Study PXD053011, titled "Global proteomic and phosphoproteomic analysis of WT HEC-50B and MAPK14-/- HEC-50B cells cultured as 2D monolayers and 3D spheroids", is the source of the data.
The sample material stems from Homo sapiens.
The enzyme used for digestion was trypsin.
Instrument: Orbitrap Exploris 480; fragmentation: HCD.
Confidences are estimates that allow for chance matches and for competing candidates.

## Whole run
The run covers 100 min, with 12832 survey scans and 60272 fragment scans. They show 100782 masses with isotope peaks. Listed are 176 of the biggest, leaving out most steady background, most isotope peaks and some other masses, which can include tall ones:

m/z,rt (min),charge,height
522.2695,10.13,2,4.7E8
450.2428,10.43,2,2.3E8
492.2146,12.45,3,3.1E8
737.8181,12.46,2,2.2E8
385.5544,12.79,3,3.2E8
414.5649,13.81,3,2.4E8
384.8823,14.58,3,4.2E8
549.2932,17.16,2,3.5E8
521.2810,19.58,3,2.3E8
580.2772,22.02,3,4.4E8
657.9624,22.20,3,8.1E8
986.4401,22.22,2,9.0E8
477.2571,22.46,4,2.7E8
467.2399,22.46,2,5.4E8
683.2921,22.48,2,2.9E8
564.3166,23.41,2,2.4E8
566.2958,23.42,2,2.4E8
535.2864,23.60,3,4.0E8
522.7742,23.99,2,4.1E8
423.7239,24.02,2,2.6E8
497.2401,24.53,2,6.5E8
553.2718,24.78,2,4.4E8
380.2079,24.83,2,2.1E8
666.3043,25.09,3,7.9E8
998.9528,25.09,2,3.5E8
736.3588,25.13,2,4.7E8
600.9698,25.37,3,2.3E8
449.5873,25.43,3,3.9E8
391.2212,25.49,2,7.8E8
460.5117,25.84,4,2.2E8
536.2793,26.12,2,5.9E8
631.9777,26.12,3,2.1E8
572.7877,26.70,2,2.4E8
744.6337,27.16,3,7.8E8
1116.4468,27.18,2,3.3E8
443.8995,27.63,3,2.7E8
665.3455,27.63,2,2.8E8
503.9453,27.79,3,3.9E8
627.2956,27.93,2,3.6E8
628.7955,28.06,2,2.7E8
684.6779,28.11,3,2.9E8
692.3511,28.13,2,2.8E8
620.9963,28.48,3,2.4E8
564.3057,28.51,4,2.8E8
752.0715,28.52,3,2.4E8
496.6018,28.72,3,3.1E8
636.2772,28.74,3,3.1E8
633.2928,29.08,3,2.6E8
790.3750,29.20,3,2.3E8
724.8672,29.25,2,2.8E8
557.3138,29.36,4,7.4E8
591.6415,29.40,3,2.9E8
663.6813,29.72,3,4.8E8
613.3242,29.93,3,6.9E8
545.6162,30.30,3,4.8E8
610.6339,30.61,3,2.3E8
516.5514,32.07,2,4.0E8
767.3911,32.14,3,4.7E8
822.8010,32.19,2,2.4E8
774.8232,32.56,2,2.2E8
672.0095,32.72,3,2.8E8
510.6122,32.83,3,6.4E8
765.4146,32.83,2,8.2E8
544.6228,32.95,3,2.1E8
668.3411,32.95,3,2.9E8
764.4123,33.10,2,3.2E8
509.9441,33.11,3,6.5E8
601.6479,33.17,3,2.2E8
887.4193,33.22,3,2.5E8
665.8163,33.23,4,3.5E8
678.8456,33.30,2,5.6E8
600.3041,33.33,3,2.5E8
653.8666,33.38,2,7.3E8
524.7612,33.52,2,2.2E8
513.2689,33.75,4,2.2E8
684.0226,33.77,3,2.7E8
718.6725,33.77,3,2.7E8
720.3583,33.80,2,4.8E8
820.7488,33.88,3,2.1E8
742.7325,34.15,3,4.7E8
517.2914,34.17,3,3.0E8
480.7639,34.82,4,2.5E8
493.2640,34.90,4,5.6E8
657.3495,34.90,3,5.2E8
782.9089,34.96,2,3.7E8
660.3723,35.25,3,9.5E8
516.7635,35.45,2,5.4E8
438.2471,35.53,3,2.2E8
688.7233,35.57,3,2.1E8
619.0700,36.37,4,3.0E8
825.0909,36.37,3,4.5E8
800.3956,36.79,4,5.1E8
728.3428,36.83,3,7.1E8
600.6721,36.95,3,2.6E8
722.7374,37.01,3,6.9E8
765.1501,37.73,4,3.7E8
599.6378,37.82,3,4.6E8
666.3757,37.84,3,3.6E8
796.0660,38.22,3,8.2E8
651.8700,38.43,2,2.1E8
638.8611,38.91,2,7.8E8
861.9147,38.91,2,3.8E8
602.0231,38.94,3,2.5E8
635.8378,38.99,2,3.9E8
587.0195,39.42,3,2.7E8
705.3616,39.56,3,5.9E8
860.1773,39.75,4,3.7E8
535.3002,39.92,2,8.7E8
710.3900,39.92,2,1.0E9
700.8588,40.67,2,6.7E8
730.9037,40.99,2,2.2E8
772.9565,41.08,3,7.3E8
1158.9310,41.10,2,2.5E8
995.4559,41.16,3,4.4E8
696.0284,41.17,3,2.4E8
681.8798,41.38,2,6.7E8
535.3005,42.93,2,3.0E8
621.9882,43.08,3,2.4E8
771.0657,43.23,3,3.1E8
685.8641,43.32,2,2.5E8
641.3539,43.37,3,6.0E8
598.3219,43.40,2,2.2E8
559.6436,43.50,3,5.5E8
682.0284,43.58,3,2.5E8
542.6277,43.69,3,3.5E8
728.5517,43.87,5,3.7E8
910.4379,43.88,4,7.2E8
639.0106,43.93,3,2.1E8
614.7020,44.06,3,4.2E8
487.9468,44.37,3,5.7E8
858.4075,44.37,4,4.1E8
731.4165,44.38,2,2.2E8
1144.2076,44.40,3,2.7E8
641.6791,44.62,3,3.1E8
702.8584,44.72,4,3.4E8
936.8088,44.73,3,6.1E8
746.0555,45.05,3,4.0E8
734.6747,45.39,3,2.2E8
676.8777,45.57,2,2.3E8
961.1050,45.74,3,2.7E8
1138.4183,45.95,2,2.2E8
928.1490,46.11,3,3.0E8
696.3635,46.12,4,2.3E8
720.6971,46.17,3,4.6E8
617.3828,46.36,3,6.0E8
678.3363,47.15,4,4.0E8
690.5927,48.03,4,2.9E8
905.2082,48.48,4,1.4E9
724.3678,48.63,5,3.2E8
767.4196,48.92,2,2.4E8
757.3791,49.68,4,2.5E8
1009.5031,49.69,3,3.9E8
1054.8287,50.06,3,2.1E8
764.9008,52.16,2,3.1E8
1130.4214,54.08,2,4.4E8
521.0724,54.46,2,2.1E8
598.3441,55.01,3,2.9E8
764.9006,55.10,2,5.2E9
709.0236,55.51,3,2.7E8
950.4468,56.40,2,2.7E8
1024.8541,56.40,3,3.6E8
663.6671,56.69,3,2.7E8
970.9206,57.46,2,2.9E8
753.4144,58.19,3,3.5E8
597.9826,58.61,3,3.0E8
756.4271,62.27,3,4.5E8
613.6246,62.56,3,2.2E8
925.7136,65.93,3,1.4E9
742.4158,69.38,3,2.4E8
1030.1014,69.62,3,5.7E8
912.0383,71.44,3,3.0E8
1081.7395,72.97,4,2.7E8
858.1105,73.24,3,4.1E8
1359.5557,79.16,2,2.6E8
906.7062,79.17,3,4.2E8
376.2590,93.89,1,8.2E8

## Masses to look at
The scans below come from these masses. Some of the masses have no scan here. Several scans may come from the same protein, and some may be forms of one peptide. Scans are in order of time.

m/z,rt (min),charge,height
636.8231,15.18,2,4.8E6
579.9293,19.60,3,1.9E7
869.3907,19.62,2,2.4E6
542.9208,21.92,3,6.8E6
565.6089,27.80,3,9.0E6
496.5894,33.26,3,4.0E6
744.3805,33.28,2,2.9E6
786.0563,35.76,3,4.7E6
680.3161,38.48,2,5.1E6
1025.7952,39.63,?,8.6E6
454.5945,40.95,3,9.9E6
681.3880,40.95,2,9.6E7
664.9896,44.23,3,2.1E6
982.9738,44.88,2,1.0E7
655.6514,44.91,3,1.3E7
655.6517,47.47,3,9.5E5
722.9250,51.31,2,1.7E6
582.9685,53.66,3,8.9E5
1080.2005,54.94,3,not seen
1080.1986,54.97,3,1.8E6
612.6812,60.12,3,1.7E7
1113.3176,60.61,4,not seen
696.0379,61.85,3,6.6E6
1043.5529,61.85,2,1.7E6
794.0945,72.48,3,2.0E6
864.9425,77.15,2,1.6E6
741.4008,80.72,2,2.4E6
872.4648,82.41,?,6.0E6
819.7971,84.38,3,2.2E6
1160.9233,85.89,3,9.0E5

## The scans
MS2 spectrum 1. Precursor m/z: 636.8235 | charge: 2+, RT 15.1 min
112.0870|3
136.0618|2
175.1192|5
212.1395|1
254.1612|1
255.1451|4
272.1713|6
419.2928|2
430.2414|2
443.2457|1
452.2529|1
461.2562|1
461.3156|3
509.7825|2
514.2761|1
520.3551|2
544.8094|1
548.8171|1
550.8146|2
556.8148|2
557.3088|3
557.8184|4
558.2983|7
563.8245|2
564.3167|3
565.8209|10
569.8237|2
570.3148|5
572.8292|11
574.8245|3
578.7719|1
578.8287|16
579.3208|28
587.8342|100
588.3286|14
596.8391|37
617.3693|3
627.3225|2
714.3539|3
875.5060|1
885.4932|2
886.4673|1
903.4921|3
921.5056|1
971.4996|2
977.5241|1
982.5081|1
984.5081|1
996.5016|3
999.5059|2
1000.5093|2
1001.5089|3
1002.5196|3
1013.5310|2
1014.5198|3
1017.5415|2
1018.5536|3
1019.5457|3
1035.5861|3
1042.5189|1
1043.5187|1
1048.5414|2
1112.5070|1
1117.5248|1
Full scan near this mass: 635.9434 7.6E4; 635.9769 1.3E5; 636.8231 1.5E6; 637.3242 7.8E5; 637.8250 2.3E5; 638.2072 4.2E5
Marked peaks:
* 175.1192 = y1 +R
* 272.1713 = y2 +P
* 430.2414 = y4 +GT
* 558.2983 = y6 +GA
* 461.3156 = b1 +(tmtpro)-R
* 254.1612 = y2-H2O
* 255.1451 = y2-NH3
* 627.3225 = y7-H3PO4
* 714.3539 = y8-H3PO4
* 617.3693 = b3-H3PO4
* 903.4921 = b7-H3PO4
* 452.2529 = b7-H3PO4++
* 520.3551 = a2
* 587.8342 = precursor-H3PO4++
* 112.0870 = imm(R-NH3)
Rank 1: (tmtpro)-RSS(ph)GAGTPR
ID confidence: moderate, 80%
Other candidates: (tmtpro)-RS(ph)SGAGTPR - very low, 20%
The site of the modification is ambiguous.

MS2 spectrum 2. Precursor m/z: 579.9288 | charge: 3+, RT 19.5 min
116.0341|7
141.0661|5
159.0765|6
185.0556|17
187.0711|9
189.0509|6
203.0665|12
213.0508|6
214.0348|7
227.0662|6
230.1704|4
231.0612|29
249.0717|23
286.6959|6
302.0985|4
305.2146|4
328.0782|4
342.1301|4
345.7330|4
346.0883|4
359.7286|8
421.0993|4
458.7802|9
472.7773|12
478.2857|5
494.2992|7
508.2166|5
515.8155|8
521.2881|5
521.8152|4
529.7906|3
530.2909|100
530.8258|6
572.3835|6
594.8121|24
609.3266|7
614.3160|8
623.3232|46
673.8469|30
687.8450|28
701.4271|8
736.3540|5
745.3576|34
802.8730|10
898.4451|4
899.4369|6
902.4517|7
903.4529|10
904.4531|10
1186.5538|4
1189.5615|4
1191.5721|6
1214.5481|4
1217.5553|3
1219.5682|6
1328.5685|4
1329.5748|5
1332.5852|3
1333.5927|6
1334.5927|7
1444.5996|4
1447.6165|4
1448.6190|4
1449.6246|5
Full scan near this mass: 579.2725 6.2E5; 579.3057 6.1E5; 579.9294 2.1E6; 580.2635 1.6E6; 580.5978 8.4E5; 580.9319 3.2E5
Marked peaks:
* 249.0717 = y2 +DD
* 359.7286 = b3++ +(tmtpro)-KRE
* 472.7773 = b5++ +PE
* 530.2909 = b6++ +D
* 594.8121 = b7++ +E
* 623.3232 = b8++ +G
* 687.8450 = b9++ +E
* 745.3576 = b10++ +D
* 802.8730 = b11++ +D
* 116.0341 = y1-H2O
* 231.0612 = y2-H2O
* 346.0883 = y3-H2O
* 572.3835 = b2-NH3
* 286.6959 = b2-NH3++
* 701.4271 = b3-NH3
* 521.2881 = b6-H2O++
* 614.3160 = b8-H2O++
* 736.3540 = b10-H2O++
* 159.0765 = int. EG-CO
* 187.0711 = int. EG
* 302.0985 = int. DEG
* 342.1301 = int. PED
* 305.2146 = whole tag
Rank 1: (tmtpro)-KREPEDEGEDDD
ID confidence: high, 95%
Other candidates: none close

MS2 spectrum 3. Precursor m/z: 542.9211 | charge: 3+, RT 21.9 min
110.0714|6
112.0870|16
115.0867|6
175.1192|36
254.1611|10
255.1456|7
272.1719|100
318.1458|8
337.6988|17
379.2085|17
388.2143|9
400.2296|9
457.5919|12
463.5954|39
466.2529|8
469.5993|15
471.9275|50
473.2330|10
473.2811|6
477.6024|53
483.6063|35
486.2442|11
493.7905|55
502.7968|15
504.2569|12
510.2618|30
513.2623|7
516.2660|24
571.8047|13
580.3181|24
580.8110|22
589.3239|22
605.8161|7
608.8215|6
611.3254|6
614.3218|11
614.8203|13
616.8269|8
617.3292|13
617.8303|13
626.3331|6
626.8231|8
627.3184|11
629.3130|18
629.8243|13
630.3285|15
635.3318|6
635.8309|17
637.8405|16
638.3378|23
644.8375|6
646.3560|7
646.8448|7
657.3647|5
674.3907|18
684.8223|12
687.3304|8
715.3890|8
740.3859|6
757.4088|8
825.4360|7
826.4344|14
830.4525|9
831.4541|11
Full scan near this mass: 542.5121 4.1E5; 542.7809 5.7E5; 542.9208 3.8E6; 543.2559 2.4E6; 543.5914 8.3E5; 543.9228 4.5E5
Marked peaks:
* 175.1192 = y1 +R
* 272.1719 = y2 +P
* 513.2623 = b6++
* 254.1611 = y2-H2O
* 255.1456 = y2-NH3
* 504.2569 = y4-H3PO4
* 757.4088 = y6-H3PO4
* 379.2085 = y6-H3PO4++
* 674.3907 = b4-H3PO4
* 337.6988 = b4-H3PO4++
* 629.3130 = b8-H3PO4++
* 510.2618 = precursor-H3PO4+++
* 112.0870 = imm(R-NH3)
Rank 1: (tmtpro)-SRGS(ph)PRYS(ph)PR
ID confidence: moderate, 65%
Other candidates: (tmtpro)-S(ph)RGSPRYS(ph)PR - very low, 20%
The site of the modification is ambiguous.

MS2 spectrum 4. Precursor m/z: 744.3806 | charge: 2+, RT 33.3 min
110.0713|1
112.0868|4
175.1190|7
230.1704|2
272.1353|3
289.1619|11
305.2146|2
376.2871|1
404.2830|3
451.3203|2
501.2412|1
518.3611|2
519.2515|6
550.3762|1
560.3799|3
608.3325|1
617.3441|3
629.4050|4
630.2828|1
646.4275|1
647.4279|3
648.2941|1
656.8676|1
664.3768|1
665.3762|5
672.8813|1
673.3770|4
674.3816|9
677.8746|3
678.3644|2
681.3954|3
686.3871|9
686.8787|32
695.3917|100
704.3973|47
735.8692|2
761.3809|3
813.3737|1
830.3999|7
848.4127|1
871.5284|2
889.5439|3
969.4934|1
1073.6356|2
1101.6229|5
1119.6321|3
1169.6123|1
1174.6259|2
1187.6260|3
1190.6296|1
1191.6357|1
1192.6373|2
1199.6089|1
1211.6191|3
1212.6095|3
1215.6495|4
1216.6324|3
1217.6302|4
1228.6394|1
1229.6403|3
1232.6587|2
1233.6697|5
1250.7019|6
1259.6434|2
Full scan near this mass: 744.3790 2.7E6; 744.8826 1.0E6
Marked peaks:
* 175.1190 = y1 +R
* 289.1619 = y2 +N
* 519.2515 = y4 +TE
* 648.2941 = y5 +E
* 761.3809 = y6 +L
* 404.2830 = b1 +(tmtpro)-V
* 560.3799 = b2 +R
* 1199.6089 = b7
* 272.1353 = y2-NH3
* 501.2412 = y4-H2O
* 630.2828 = y5-H2O
* 830.3999 = y7-H3PO4
* 629.4050 = b3-H3PO4
* 871.5284 = b5-H3PO4
* 1101.6229 = b7-H3PO4
* 608.3325 = b8-H3PO4++
* 376.2871 = a1
* 695.3917 = precursor-H3PO4++
* 735.8692 = precursor-NH3++
* 112.0868 = imm(R-NH3)
* 305.2146 = whole tag
Rank 1: (tmtpro)-VRS(ph)LETENR
ID confidence: very high, 99%
Other candidates: none close

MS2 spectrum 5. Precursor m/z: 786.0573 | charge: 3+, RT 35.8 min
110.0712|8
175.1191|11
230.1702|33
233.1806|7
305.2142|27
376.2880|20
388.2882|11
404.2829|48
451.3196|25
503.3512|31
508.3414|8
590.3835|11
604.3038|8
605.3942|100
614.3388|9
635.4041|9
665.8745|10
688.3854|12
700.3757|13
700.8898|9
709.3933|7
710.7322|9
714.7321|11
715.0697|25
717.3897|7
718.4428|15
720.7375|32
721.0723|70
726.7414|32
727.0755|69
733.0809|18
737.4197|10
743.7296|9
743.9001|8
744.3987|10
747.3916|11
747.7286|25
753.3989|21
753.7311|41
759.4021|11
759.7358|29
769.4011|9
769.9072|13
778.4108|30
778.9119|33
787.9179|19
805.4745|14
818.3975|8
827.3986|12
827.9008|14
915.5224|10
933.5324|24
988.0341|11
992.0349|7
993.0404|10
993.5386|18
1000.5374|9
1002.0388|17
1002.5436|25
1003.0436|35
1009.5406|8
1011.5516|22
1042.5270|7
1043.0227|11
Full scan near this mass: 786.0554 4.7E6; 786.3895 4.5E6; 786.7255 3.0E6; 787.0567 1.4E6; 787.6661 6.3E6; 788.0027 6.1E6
Marked peaks:
* 451.3196 = y1 +K(tmtpro)
* 508.3414 = y2 +G
* 605.3942 = y3 +P
* 404.2829 = b1 +(tmtpro)-V
* 503.3512 = b2 +V
* 590.3835 = b3 +S
* 718.4428 = b4 +Q
* 805.4745 = b5 +S
* 933.5324 = b6 +Q
* 665.8745 = b10++
* 709.3933 = b11++ +S
* 915.5224 = b6-H2O
* 743.9001 = b12-H3PO4++
* 827.3986 = b13-H3PO4++
* 376.2880 = a1
* 753.3989 = precursor-H3PO4+++
* 305.2142 = whole tag
* 744.3987 = b12-H3PO4++ isotope
* 753.7311 = precursor-H3PO4+++ isotope
* 827.9008 = b13-H3PO4++ isotope
Rank 1: (tmtpro)-VVSQSQPGSRSS(ph)S(ph)PGK(tmtpro)
ID confidence: low, 55%
Other candidates: (tmtpro)-VVSQSQPGSRS(ph)SS(ph)PGK(tmtpro) - low, 40%
The site of the modification is ambiguous.

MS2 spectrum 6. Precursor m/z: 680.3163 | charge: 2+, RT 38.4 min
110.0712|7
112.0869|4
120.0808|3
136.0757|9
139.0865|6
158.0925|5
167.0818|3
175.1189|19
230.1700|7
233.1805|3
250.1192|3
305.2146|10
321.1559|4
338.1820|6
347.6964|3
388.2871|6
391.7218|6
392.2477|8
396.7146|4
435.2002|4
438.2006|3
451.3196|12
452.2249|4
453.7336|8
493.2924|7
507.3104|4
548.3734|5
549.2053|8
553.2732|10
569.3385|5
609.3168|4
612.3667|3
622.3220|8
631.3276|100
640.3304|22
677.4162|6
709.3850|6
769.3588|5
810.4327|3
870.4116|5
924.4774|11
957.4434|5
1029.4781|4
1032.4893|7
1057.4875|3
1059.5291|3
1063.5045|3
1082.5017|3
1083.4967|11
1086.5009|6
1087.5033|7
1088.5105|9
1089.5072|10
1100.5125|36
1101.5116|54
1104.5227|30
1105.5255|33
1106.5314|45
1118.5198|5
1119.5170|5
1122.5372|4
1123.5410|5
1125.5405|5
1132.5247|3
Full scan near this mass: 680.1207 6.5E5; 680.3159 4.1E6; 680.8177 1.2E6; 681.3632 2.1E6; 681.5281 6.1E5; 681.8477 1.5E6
Marked peaks:
* 175.1189 = y1 +R
* 338.1820 = y2 +Y
* 452.2249 = y3 +N
* 553.2732 = y4 +T
* 392.2477 = b1 +(tmtpro)-S
* 493.2924 = b2 +T
* 158.0925 = y1-NH3
* 321.1559 = y2-NH3
* 435.2002 = y3-NH3
* 769.3588 = y6-H3PO4
* 870.4116 = y7-H3PO4
* 709.3850 = b4-H3PO4
* 810.4327 = b5-H3PO4
* 924.4774 = b6-H3PO4
* 612.3667 = a3
* 631.3276 = precursor-H3PO4++
* 112.0869 = imm(R-NH3)
* 120.0808 = imm(F)
* 136.0757 = imm(Y)
* 305.2146 = whole tag
Rank 1: (tmtpro)-STFS(ph)TNYR
ID confidence: very high, 98%
Other candidates: none close

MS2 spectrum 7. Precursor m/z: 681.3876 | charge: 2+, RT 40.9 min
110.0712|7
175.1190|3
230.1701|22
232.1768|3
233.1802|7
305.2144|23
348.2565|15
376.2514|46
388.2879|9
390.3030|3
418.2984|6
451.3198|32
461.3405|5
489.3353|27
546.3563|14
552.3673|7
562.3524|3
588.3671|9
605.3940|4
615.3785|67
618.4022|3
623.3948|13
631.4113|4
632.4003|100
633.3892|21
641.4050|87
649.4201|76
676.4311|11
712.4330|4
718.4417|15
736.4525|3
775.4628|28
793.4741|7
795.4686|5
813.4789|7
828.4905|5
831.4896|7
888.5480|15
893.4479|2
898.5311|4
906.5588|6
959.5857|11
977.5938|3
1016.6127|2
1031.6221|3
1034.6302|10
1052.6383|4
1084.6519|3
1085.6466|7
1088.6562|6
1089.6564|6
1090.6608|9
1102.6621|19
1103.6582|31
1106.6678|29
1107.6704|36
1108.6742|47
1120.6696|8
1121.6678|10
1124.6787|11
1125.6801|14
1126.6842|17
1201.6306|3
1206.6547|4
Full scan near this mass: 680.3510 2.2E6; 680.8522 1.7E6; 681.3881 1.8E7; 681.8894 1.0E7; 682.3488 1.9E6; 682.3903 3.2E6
Marked peaks:
* 451.3198 = y1 +K(tmtpro)
* 552.3673 = y2 +T
* 649.4201 = y3 +P
* 376.2514 = b1 +(tmtpro)-A
* 489.3353 = b2 +L
* 546.3563 = b3 +G
* 631.4113 = y3-H2O
* 718.4417 = y4-H3PO4
* 775.4628 = y5-H3PO4
* 888.5480 = y6-H3PO4
* 615.3785 = b4-H3PO4
* 712.4330 = b5-H3PO4
* 813.4789 = b6-H3PO4
* 893.4479 = b6-H2O
* 348.2565 = a1
* 461.3405 = a2
* 632.4003 = precursor-H3PO4++
* 305.2144 = whole tag
Rank 1: (tmtpro)-ALGS(ph)PTK(tmtpro)
ID confidence: very high, 99%
Other candidates: none close

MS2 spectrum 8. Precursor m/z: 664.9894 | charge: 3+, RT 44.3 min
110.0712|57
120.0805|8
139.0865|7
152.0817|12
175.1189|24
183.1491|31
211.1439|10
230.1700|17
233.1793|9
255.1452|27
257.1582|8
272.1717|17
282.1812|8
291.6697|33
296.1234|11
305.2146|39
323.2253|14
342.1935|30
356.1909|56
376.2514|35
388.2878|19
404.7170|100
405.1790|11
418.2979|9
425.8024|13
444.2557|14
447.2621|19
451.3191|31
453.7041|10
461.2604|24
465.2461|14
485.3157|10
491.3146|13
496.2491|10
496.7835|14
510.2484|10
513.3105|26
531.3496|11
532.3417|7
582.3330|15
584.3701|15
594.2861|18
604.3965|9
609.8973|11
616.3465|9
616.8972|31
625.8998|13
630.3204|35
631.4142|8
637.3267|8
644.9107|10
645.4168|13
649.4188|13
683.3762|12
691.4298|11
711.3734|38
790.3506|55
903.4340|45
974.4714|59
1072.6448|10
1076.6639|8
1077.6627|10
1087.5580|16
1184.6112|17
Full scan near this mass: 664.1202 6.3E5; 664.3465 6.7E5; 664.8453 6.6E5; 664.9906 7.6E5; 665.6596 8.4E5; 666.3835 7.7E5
Marked peaks:
* 175.1189 = y1 +R
* 272.1717 = y2 +P
* 444.2557 = y4 +TA
* 630.3204 = y6 +GE
* 790.3506 = y7 +C(cam)
* 903.4340 = y8 +L
* 974.4714 = y9 +A
* 1087.5580 = y10 +L
* 1184.6112 = y11 +P
* 376.2514 = b1 +(tmtpro)-A
* 513.3105 = b2 +H
* 257.1582 = b2++
* 405.1790 = b4++ +S(ph)E
* 453.7041 = b5++ +P
* 510.2484 = b6++ +L
* 255.1452 = y2-NH3
* 582.3330 = b3-H3PO4
* 291.6697 = b3-H3PO4++
* 711.3734 = b4-H3PO4
* 356.1909 = b4-H3PO4++
* 404.7170 = b5-H3PO4++
* 461.2604 = b6-H3PO4++
* 485.3157 = a2
* 183.1491 = int. PL-CO
* 211.1439 = int. PL
* 282.1812 = int. PLA
* 110.0712 = imm(H)
* 305.2146 = whole tag
Rank 1: (tmtpro)-AHS(ph)EPLALC(cam)GETAPR
ID confidence: very high, 99%
Other candidates: none close

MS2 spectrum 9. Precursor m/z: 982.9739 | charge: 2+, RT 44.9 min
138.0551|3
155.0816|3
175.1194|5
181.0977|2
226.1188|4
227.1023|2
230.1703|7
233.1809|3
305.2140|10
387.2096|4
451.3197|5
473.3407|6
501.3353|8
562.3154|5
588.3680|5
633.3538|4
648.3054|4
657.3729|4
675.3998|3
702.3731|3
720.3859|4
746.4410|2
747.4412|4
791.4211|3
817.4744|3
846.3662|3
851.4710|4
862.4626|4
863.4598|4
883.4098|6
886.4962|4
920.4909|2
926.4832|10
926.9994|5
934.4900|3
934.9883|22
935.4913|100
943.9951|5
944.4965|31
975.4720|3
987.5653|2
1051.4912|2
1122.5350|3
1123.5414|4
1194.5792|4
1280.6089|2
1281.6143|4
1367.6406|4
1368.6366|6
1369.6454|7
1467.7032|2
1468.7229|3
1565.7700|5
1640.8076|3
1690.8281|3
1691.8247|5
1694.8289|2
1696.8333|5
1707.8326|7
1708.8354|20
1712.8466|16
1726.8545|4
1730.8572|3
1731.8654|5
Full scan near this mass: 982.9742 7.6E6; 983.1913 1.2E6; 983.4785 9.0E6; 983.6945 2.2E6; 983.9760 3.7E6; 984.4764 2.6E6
Marked peaks:
* 175.1194 = y1 +R
* 648.3054 = y8
* 501.3353 = b2 +(tmtpro)-PV
* 588.3680 = b3 +S
* 675.3998 = b4 +S
* 746.4410 = b5 +A
* 817.4744 = b6 +A
* 886.4962 = b7-H3PO4
* 473.3407 = a2
* 305.2140 = whole tag
Rank 1: (tmtpro)-PVSSAAS(ph)VYAGAGGSGSR
ID confidence: high, 85%
Other candidates: none close

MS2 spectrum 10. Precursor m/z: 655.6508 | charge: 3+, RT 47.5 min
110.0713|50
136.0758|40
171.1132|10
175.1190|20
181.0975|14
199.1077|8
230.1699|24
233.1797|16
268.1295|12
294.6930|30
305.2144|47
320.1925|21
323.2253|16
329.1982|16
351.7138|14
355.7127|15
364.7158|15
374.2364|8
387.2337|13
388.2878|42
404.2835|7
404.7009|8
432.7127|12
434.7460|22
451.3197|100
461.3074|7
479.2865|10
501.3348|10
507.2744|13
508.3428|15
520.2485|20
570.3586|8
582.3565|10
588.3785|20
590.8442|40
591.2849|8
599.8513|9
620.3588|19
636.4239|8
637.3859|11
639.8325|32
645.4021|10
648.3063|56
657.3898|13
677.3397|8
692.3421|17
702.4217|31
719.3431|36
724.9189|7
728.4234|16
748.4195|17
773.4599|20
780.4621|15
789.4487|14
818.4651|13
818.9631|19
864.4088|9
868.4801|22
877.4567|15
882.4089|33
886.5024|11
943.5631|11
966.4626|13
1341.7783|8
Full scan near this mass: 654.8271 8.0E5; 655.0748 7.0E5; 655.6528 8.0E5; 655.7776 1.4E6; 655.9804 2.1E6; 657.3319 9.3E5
Same neutral mass as scan 9, in a different charge state, but 3 min later. A modification may sit on another residue here, which would move the fragments between the two sites. The peaks in common include that scan's b2, y1 and y8.
Marked peaks:
* 175.1190 = y1 +R
* 520.2485 = y6
* 591.2849 = y7 +A
* 648.3063 = y8 +G
* 719.3431 = y9 +A
* 882.4089 = y10 +Y
* 501.3348 = b2 +(tmtpro)-PV
* 570.3586 = b3-H2O
* 657.3898 = b4-H3PO4
* 728.4234 = b5-H3PO4
* 886.5024 = b7-H3PO4
* 966.4626 = b7-H2O
* 136.0758 = imm(Y)
* 305.2144 = whole tag
Rank 1: (tmtpro)-PVSS(ph)AASVYAGAGGSGSR
ID confidence: moderate, 70%
Other candidates: (tmtpro)-PVS(ph)SAASVYAGAGGSGSR - very low, 30%
The site of the modification is ambiguous.

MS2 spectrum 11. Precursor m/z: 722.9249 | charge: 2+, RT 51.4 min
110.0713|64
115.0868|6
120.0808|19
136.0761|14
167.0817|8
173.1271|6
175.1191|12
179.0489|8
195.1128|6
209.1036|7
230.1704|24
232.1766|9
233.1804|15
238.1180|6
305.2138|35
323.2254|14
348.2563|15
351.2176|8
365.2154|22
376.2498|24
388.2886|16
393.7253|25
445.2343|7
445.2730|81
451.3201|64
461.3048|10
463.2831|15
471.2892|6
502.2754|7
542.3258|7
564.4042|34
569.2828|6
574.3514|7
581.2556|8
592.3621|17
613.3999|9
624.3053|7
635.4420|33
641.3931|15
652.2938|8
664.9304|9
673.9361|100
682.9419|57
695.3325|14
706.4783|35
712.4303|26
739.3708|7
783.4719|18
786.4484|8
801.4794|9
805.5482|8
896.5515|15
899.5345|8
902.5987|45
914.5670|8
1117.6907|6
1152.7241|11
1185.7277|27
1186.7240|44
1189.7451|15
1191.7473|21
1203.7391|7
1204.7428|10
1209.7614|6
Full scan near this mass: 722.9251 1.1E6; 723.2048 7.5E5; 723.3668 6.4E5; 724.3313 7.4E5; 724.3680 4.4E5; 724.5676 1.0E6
Marked peaks:
* 451.3201 = y1 +K(tmtpro)
* 564.4042 = y2 +L
* 635.4420 = y3 +A
* 706.4783 = y4 +A
* 805.5482 = y5 +V
* 902.5987 = y6 +P
* 376.2498 = b1 +(tmtpro)-A
* 739.3708 = b4 +S(ph)PV
* 445.2730 = b2-H3PO4
* 542.3258 = b3-H3PO4
* 641.3931 = b4-H3PO4
* 712.4303 = b5-H3PO4
* 783.4719 = b6-H3PO4
* 896.5515 = b7-H3PO4
* 348.2563 = a1
* 673.9361 = precursor-H3PO4++
* 305.2138 = whole tag
Rank 1: (tmtpro)-AS(ph)PVAALK(tmtpro)
ID confidence: very high, 99%
Other candidates: none close

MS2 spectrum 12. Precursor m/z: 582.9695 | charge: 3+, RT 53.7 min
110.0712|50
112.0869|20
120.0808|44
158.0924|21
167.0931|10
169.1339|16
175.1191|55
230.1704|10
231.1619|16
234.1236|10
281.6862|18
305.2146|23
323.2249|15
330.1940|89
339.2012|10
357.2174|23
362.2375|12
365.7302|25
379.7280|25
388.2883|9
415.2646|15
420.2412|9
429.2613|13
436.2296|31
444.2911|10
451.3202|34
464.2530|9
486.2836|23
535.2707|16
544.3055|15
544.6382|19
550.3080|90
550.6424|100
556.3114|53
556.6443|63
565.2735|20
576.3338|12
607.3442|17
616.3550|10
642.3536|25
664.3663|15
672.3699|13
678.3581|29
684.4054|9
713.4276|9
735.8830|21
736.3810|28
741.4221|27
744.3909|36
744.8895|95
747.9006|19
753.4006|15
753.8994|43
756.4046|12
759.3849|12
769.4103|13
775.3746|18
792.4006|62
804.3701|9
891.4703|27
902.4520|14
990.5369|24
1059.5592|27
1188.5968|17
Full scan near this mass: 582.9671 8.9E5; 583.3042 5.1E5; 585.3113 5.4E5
Marked peaks:
* 175.1191 = y1 +R
* 436.2296 = y3 +NF
* 565.2735 = y4 +E
* 678.3581 = y5 +L
* 792.4006 = y6 +N
* 891.4703 = y7 +V
* 990.5369 = y8 +V
* 231.1619 = b1++ +(tmtpro)-R
* 535.2707 = b6++
* 158.0924 = y1-NH3
* 775.3746 = y6-NH3
* 1059.5592 = y9-H3PO4
* 1188.5968 = y10-H3PO4
* 330.1940 = b3-H3PO4++
* 379.7280 = b4-H3PO4++
* 429.2613 = b5-H3PO4++
* 486.2836 = b6-H3PO4++
* 607.3442 = b8-H3PO4++
* 664.3663 = b9-H3PO4++
* 550.3080 = precursor-H3PO4+++
* 112.0869 = imm(R-NH3)
* 120.0808 = imm(F)
* 305.2146 = whole tag
* 550.6424 = precursor-H3PO4+++ isotope
Rank 1: (tmtpro)-RES(ph)VVNLENFR
ID confidence: very high, 99%
Other candidates: none close

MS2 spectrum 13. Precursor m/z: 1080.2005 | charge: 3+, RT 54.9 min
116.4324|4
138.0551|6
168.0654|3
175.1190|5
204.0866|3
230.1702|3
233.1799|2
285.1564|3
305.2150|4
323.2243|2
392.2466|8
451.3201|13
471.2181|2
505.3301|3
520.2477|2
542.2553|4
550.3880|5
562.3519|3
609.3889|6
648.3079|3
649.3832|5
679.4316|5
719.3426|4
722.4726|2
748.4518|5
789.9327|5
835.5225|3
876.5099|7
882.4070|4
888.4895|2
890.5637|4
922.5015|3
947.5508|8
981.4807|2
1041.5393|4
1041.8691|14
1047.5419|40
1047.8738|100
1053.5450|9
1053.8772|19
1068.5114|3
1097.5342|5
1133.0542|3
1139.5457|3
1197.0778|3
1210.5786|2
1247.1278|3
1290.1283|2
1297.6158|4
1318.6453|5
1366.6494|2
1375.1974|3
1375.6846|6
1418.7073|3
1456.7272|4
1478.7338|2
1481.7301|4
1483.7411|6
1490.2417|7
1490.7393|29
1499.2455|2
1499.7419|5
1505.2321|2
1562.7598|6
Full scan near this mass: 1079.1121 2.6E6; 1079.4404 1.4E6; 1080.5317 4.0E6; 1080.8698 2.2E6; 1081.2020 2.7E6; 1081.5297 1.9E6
Marked peaks:
* 175.1190 = y1 +R
* 520.2477 = y6
* 648.3079 = y8 +GA
* 719.3426 = y9 +A
* 882.4070 = y10 +Y
* 981.4807 = y11 +V
* 1068.5114 = y12 +S
* 1139.5457 = y13 +A
* 1210.5786 = y14 +A
* 1297.6158 = y15 +S
* 392.2466 = b1 +(tmtpro)-S
* 505.3301 = b2 +L
* 562.3519 = b3 +G
* 649.3832 = b4 +S
* 748.4518 = b5 +V
* 876.5099 = b6 +Q
* 947.5508 = b7 +A
* 789.9327 = b13++
* 1562.7598 = y18-H3PO4
* 1097.5342 = y24-H3PO4++
* 1133.0542 = y25-H3PO4++
* 1197.0778 = y26-H3PO4++
* 1290.1283 = y28-H3PO4++
* 1318.6453 = y29-H3PO4++
* 1375.1974 = y30-H3PO4++
* 922.5015 = b16-H3PO4++
* 1483.7411 = b30-H3PO4++
* 1047.5419 = precursor-H3PO4+++
* 305.2150 = whole tag
* 1047.8738 = precursor-H3PO4+++ isotope
Rank 1: (tmtpro)-SLGSVQAPSYGARPVS(ph)SAASVYAGAGGSGSR
ID confidence: very high, 98%
Other candidates: none close

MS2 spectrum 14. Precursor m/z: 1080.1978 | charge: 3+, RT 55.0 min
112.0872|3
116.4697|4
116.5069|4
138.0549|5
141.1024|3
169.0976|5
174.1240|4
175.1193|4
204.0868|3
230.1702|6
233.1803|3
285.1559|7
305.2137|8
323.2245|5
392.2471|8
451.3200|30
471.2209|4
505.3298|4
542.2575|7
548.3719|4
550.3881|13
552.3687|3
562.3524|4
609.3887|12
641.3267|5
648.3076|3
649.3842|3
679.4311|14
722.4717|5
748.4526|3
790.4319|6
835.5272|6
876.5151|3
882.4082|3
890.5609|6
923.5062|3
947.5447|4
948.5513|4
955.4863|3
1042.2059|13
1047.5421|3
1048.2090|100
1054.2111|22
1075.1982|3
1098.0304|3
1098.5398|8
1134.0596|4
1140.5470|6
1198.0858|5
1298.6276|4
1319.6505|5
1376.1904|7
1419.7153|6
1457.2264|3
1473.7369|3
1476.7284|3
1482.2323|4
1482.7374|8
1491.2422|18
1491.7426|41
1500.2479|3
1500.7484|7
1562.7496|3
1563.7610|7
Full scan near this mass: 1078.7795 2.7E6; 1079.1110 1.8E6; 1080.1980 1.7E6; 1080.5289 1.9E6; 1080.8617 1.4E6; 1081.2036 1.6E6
Marked peaks:
* 175.1193 = y1 +R
* 648.3076 = y8
* 882.4082 = y10 +YA
* 392.2471 = b1 +(tmtpro)-S
* 505.3298 = b2 +L
* 562.3524 = b3 +G
* 649.3842 = b4 +S
* 748.4526 = b5 +V
* 876.5151 = b6 +Q
* 947.5447 = b7 +A
* 1562.7496 = y18-H3PO4
* 1047.5421 = precursor-H3PO4+++
* 112.0872 = imm(R-NH3)
* 305.2137 = whole tag
* 948.5513 = b7 isotope
Rank 1: (tmtpro)-SLGSVQAPSYGARPVSSAAS(ph)VYAGAGGSGSR
ID confidence: low, 40%
Other candidates: (tmtpro)-SLGSVQAPSYGARPVSS(ph)AASVYAGAGGSGSR - very low, 20%; (tmtpro)-SLGSVQAPSYGARPVS(ph)SAASVYAGAGGSGSR - very low, 15%; (tmtpro)-SLGSVQAPS(ph)YGARPVSSAASVYAGAGGSGSR - very low, 5%
The site of the modification is ambiguous.

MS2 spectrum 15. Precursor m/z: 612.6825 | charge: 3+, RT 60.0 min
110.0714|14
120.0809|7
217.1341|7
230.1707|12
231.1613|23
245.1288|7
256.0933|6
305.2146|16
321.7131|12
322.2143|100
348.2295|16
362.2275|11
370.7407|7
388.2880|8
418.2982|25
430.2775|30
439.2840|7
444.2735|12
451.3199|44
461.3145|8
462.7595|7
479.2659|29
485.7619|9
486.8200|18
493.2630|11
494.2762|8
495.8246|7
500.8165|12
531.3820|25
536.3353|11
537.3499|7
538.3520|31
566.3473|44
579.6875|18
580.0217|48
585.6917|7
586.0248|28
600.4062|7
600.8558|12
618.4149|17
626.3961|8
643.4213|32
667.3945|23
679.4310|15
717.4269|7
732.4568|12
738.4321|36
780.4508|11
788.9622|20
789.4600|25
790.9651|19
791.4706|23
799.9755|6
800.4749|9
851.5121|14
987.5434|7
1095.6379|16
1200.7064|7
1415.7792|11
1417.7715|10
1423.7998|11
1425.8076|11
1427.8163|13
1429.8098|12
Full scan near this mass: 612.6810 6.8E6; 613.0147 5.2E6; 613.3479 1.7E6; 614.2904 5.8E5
Marked peaks:
* 451.3199 = y1 +K(tmtpro)
* 538.3520 = y2 +S
* 667.3945 = y3 +E
* 738.4321 = y4 +A
* 851.5121 = y5 +L
* 1095.6379 = y7 +PF
* 461.3145 = b1 +(tmtpro)-R
* 231.1613 = b1++
* 493.2630 = b5++
* 643.4213 = b3-H3PO4
* 322.2143 = b3-H3PO4++
* 370.7407 = b4-H3PO4++
* 444.2735 = b5-H3PO4++
* 500.8165 = b6-H3PO4++
* 536.3353 = b7-H3PO4++
* 1200.7064 = b8-H3PO4
* 600.8558 = b8-H3PO4++
* 580.0217 = precursor-H3PO4+++
* 217.1341 = int. PF-CO
* 245.1288 = int. PF
* 120.0809 = imm(F)
* 305.2146 = whole tag
Rank 1: (tmtpro)-RLS(ph)PFLAESK(tmtpro)
ID confidence: very high, 99%
Other candidates: none close

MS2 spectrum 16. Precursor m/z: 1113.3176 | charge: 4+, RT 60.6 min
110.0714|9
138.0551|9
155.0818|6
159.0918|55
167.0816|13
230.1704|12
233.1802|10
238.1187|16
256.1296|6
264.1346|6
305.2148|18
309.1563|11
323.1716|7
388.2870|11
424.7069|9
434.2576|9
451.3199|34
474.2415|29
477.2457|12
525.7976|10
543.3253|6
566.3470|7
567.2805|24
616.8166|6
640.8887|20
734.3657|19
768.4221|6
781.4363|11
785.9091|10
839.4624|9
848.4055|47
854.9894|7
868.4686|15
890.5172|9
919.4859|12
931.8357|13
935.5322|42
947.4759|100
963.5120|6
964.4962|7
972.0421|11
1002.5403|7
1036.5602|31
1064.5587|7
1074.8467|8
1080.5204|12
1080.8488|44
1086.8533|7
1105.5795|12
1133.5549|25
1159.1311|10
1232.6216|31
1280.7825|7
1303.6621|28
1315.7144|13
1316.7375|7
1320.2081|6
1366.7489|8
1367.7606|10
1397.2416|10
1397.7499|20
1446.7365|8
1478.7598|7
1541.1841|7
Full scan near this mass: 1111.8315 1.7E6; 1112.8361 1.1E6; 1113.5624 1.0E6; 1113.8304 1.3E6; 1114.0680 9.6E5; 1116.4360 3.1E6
Marked peaks:
* 451.3199 = y1 +K(tmtpro)
* 566.3470 = y2 +D
* 781.4363 = y4 +SQ
* 868.4686 = y5 +S
* 1036.5602 = y7 +PA
* 964.4962 = y23+++
* 434.2576 = b1 +(tmtpro)-E
* 734.3657 = b4 +NGE
* 848.4055 = b5 +N
* 947.4759 = b6 +V
* 1133.5549 = b7 +W
* 1232.6216 = b8 +V
* 1303.6621 = b9 +A
* 1105.5795 = y8-H3PO4
* 1315.7144 = y10-H3PO4
* 963.5120 = y12-NH3++
* 1159.1311 = y17-H3PO4++
* 1320.2081 = y21-H3PO4++
* 1397.2416 = y23-H3PO4++
* 919.4859 = a6
* 155.0818 = int. PG
* 238.1187 = int. APS-H2O
* 256.1296 = int. APS
* 309.1563 = int. PGPG
* 323.1716 = int. APGP
* 477.2457 = int. PGPGPA
* 159.0918 = imm(W)
* 305.2148 = whole tag
* 1397.7499 = y23-H3PO4++ isotope
Rank 1: (tmtpro)-ENGENVWVAPSAPGPGPAPC(cam)TGGPK(tmtpro)PLS(ph)PASSQDK(tmtpro) as its M+1 isotope
ID confidence: high, 90%
Other candidates: none close

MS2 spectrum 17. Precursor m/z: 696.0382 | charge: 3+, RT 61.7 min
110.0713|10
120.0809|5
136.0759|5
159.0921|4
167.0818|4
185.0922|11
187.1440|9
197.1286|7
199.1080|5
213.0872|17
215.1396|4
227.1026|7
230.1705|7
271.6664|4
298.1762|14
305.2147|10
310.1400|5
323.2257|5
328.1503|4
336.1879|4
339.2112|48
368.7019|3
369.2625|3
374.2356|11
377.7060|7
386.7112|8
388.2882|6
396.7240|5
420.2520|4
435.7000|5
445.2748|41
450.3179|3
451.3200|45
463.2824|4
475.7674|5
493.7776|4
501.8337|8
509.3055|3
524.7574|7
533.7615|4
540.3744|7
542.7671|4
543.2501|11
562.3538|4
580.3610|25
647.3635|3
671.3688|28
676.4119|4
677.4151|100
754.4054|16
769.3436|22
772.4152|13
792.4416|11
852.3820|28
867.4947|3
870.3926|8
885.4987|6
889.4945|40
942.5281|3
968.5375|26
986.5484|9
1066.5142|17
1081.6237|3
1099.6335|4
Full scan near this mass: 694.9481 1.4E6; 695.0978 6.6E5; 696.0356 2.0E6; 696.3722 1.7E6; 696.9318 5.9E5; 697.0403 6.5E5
Marked peaks:
* 451.3200 = y1 +K(tmtpro)
* 580.3610 = y2 +E
* 677.4151 = y3 +P
* 339.2112 = y3++
* 792.4416 = y4 +D
* 396.7240 = y4++
* 889.4945 = y5 +P
* 543.2501 = b2 +(tmtpro)-S(ph)A
* 769.3436 = b4 +PE
* 870.3926 = b5 +T
* 562.3538 = y2-H2O
* 445.2748 = b2-H3PO4
* 671.3688 = b4-H3PO4
* 852.3820 = b5-H2O
* 885.4987 = b6-H3PO4
* 986.5484 = b7-H3PO4
* 1066.5142 = b7-H2O
* 1099.6335 = b8-H3PO4
* 185.0922 = int. PD-CO
* 187.1440 = int. TL-CO
* 197.1286 = int. TL-H2O
* 199.1080 = int. PE-CO
* 213.0872 = int. PD
* 215.1396 = int. TL
* 227.1026 = int. PE
* 310.1400 = int. PDP
* 328.1503 = int. PET
* 305.2147 = whole tag
Rank 1: (tmtpro)-S(ph)APETLTLPDPEK(tmtpro)
ID confidence: very high, 99%
Other candidates: none close

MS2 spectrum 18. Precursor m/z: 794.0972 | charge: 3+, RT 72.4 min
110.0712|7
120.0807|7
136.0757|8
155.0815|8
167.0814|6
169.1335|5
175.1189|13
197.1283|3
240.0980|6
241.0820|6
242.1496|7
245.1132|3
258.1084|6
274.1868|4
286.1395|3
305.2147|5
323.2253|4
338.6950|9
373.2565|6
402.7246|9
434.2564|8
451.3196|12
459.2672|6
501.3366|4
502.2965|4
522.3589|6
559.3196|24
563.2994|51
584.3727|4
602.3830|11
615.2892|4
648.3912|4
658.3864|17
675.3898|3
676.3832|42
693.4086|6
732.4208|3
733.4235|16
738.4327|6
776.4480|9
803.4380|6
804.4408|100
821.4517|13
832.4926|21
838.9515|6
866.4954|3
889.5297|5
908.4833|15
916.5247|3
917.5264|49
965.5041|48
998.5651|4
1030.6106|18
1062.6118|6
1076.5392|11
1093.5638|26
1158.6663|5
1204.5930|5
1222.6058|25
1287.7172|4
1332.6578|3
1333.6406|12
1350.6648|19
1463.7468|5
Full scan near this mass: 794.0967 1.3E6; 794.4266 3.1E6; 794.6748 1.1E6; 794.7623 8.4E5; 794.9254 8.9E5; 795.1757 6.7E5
Marked peaks:
* 175.1189 = y1 +R
* 274.1868 = y2 +V
* 373.2565 = y3 +V
* 502.2965 = y4 +E
* 559.3196 = y5 +G
* 658.3864 = y6 +V
* 821.4517 = y7 +Y
* 908.4833 = y8 +S
* 965.5041 = y9 +G
* 1093.5638 = y10 +Q
* 1222.6058 = y11 +E
* 1350.6648 = y12 +Q
* 1463.7468 = y13 +L
* 434.2564 = b1 +(tmtpro)-E
* 563.2994 = b2 +E
* 676.3832 = b3 +L
* 804.4408 = b4 +Q
* 917.5264 = b5 +L
* 1030.6106 = b6 +L
* 1158.6663 = b7 +Q
* 1287.7172 = b8 +E
* 803.4380 = y7-H2O
* 1076.5392 = y10-NH3
* 1204.5930 = y11-H2O
* 1332.6578 = y12-H2O
* 1333.6406 = y12-NH3
* 648.3912 = a3
* 776.4480 = a4
* 889.5297 = a5
* 240.0980 = int. QE-H2O
* 242.1496 = int. LQ
* 258.1084 = int. QE
* 286.1395 = int. VGE
* 136.0757 = imm(Y)
* 305.2147 = whole tag
Rank 1: (tmtpro)-EELQLLQEQGSYVGEVVR
ID confidence: very high, 99%
Other candidates: none close

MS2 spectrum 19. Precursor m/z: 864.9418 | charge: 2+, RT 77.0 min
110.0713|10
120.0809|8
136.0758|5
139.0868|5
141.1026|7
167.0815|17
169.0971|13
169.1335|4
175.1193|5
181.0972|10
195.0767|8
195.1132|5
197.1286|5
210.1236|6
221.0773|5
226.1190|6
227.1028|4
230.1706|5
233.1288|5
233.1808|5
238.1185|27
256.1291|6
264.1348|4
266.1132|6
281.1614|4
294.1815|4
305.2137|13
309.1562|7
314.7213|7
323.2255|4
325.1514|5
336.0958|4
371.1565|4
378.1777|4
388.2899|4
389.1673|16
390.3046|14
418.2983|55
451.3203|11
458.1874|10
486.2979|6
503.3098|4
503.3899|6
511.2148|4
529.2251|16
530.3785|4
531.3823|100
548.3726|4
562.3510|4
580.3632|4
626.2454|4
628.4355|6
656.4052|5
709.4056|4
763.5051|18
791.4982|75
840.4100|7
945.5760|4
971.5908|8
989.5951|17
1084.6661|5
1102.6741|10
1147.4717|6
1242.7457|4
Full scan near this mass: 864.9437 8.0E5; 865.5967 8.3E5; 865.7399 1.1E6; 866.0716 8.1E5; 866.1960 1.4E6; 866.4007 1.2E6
Marked peaks:
* 221.0773 = y2 +SD
* 389.1673 = y4 +PA
* 418.2983 = b1 +(tmtpro)-L
* 531.3823 = b2 +L
* 628.4355 = b3 +P
* 791.4982 = b4 +Y
* 989.5951 = b6 +PT
* 1102.6741 = b7 +L
* 371.1565 = y4-H2O
* 458.1874 = y5-H3PO4
* 529.2251 = y6-H3PO4
* 840.4100 = y9-H3PO4
* 971.5908 = b6-H2O
* 1084.6661 = b7-H2O
* 1242.7457 = b9-H3PO4
* 390.3046 = a1
* 503.3899 = a2
* 763.5051 = a4
* 141.1026 = int. PA-CO
* 169.0971 = int. PA
* 238.1185 = int. PAS-H2O
* 256.1291 = int. PAS
* 336.0958 = int. AS(ph)P
* 136.0758 = imm(Y)
* 305.2137 = whole tag
Rank 1: (tmtpro)-LLPYPTLAS(ph)PASD
ID confidence: very high, 99%
Other candidates: none close

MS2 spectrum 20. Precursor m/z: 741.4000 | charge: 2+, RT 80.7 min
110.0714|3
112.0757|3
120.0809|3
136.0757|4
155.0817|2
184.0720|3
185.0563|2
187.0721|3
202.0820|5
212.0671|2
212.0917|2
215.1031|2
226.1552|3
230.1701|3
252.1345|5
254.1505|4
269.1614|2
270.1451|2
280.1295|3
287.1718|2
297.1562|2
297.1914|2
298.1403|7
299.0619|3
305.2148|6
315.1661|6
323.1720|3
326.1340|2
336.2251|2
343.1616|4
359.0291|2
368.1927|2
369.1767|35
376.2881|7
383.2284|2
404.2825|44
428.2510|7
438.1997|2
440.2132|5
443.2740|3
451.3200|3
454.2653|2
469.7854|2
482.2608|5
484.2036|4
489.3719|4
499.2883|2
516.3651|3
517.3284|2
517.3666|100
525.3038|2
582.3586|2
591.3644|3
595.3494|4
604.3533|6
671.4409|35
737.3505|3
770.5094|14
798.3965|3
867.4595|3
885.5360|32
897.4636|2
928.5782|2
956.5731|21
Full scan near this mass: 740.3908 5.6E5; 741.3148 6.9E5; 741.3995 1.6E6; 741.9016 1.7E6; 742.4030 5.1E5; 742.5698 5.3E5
Marked peaks:
* 404.2825 = b1 +(tmtpro)-V
* 517.3666 = b2 +L
* 671.4409 = b4 +PG
* 770.5094 = b5 +V
* 885.5360 = b6 +D
* 956.5731 = b7 +A
* 315.1661 = y3-H3PO4
* 428.2510 = y4-H3PO4
* 499.2883 = y5-H3PO4
* 867.4595 = y9-H3PO4
* 376.2881 = a1
* 489.3719 = a2
* 928.5782 = a7
* 155.0817 = int. PG
* 187.0721 = int. DA
* 215.1031 = int. VD
* 254.1505 = int. PGV
* 343.1616 = int. GVDA
* 369.1767 = int. PGVD
* 440.2132 = int. PGVDA
* 305.2148 = whole tag
Rank 1: (tmtpro)-VLPGVDALS(ph)NI
ID confidence: very high, 99%
Other candidates: none close

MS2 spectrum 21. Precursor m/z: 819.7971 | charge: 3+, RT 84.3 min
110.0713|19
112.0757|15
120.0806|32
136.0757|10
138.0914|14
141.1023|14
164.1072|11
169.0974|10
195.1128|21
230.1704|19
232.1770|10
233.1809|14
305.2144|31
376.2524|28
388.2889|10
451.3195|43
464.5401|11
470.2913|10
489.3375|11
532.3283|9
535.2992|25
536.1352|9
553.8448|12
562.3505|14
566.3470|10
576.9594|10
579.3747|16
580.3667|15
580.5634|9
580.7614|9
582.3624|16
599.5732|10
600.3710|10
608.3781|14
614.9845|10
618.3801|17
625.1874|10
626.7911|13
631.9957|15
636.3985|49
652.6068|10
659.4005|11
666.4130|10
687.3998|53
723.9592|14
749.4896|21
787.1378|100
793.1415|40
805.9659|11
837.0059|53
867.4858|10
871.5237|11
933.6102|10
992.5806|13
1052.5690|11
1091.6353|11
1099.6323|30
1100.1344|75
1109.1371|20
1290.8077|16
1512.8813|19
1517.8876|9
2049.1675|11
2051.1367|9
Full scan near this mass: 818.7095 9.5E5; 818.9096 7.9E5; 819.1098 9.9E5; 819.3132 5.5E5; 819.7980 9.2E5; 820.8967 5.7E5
Marked peaks:
* 451.3195 = y1 +K(tmtpro)
* 579.3747 = y3 +GA
* 636.3985 = y4 +G
* 749.4896 = y5 +L
* 933.6102 = y7 +AI
* 1290.8077 = y10 +PFL
* 723.9592 = y11++ +R
* 837.0059 = y13++ +PE
* 376.2524 = b1 +(tmtpro)-A
* 489.3375 = b2 +L
* 618.3801 = b3 +E
* 562.3505 = y3-NH3
* 871.5237 = y14-H3PO4++
* 992.5806 = y16-H3PO4++
* 600.3710 = b3-H2O
* 687.3998 = b4-H3PO4
* 535.2992 = b7-H3PO4++
* 805.9659 = b12-H3PO4++
* 787.1378 = precursor-H3PO4+++
* 120.0806 = imm(F)
* 305.2144 = whole tag
Rank 1: (tmtpro)-ALES(ph)PERPFLAILGGAK(tmtpro)
ID confidence: very high, 99%
Other candidates: none close

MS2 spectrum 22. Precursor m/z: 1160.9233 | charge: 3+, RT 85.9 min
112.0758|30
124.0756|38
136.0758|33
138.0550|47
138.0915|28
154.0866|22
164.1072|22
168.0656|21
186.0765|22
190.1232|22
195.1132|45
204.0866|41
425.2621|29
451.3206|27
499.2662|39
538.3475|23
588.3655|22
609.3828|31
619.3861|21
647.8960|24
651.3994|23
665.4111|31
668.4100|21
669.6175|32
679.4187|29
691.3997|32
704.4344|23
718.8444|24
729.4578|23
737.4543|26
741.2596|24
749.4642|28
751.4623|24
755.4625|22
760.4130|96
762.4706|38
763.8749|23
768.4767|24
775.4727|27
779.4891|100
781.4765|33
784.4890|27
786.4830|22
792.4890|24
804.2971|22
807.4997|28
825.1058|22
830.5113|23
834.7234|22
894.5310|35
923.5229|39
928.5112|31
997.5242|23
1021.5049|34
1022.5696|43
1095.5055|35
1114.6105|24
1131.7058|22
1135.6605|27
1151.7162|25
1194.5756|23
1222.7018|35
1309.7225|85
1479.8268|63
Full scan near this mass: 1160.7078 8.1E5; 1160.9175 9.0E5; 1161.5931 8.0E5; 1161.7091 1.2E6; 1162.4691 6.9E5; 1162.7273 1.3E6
Marked peaks: nothing assigned
Rank 1: not identified

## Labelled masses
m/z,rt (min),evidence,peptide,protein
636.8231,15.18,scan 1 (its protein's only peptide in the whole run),(tmtpro)-RSS(ph)GAGTPR (site uncertain),MEX3D (rests on one peptide)
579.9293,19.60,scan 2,(tmtpro)-KREPEDEGEDDD,ANP32A
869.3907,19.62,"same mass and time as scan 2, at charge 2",(tmtpro)-KREPEDEGEDDD,ANP32A
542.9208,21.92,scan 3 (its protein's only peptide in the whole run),(tmtpro)-SRGS(ph)PRYS(ph)PR (site uncertain),SRSF1 (rests on one peptide)
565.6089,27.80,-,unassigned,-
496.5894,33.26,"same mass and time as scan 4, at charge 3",(tmtpro)-VRS(ph)LETENR,KRT18 (or a close relative)
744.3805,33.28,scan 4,(tmtpro)-VRS(ph)LETENR,KRT18 (or a close relative)
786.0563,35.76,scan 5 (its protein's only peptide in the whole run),(tmtpro)-VVSQSQPGSRSS(ph)S(ph)PGK(tmtpro) (site uncertain),CLASP1 (rests on one peptide)
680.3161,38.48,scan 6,(tmtpro)-STFS(ph)TNYR,KRT18 (or a close relative)
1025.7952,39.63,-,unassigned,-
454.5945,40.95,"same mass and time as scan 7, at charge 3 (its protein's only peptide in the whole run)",(tmtpro)-ALGS(ph)PTK(tmtpro),NANS (rests on one peptide)
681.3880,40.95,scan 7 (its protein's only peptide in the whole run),(tmtpro)-ALGS(ph)PTK(tmtpro),NANS (rests on one peptide)
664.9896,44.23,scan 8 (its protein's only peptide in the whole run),(tmtpro)-AHS(ph)EPLALC(cam)GETAPR,DCAF15 (rests on one peptide)
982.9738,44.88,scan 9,(tmtpro)-PVSSAAS(ph)VYAGAGGSGSR,KRT18 (or a close relative)
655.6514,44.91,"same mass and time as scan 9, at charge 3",(tmtpro)-PVSSAAS(ph)VYAGAGGSGSR,KRT18 (or a close relative)
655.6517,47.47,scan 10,(tmtpro)-PVSS(ph)AASVYAGAGGSGSR (site uncertain),KRT18 (or a close relative)
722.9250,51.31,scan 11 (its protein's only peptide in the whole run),(tmtpro)-AS(ph)PVAALK(tmtpro),TNRC18 (rests on one peptide)
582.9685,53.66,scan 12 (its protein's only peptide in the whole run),(tmtpro)-RES(ph)VVNLENFR,DAPK2 (rests on one peptide)
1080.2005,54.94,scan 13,(tmtpro)-SLGSVQAPSYGARPVS(ph)SAASVYAGAGGSGSR,KRT18 (or a close relative)
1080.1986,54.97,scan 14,(tmtpro)-SLGSVQAPSYGARPVSSAAS(ph)VYAGAGGSGSR (site uncertain),KRT18 (or a close relative)
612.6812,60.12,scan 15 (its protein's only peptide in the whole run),(tmtpro)-RLS(ph)PFLAESK(tmtpro),TNRC18 (rests on one peptide)
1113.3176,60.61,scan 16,(tmtpro)-ENGENVWVAPSAPGPGPAPC(cam)TGGPK(tmtpro)PLS(ph)PASSQDK(tmtpro) as its M+1 isotope,-
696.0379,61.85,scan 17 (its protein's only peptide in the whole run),(tmtpro)-S(ph)APETLTLPDPEK(tmtpro),PITPNC1 (rests on one peptide)
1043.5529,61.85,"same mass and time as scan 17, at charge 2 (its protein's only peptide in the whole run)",(tmtpro)-S(ph)APETLTLPDPEK(tmtpro),PITPNC1 (rests on one peptide)
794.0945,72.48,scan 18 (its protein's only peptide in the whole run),(tmtpro)-EELQLLQEQGSYVGEVVR,PSMC5 (rests on one peptide)
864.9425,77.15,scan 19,(tmtpro)-LLPYPTLAS(ph)PASD,TFPT
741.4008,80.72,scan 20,(tmtpro)-VLPGVDALS(ph)NI,PGK1
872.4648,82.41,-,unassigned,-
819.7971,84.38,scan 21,(tmtpro)-ALES(ph)PERPFLAILGGAK(tmtpro),PGK1
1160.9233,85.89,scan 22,unassigned,-

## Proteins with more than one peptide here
- Scans 4, 6, 9, 10, 13 and 14: 4 peptides of Keratin, type I cytoskeletal 18 (KRT18, P05783). These scans cover residues 7-45 and 98-106 of its 430 residues.
- Scans 11 and 15: 2 peptides of Trinucleotide repeat-containing gene 18 protein (TNRC18, O15417). These scans cover residues 261-270 and 998-1005 of its 2968 residues.
- Scans 20 and 21: 2 peptides of Phosphoglycerate kinase 1 (PGK1, P00558). These scans cover residues 200-216 and 407-417 of its 417 residues.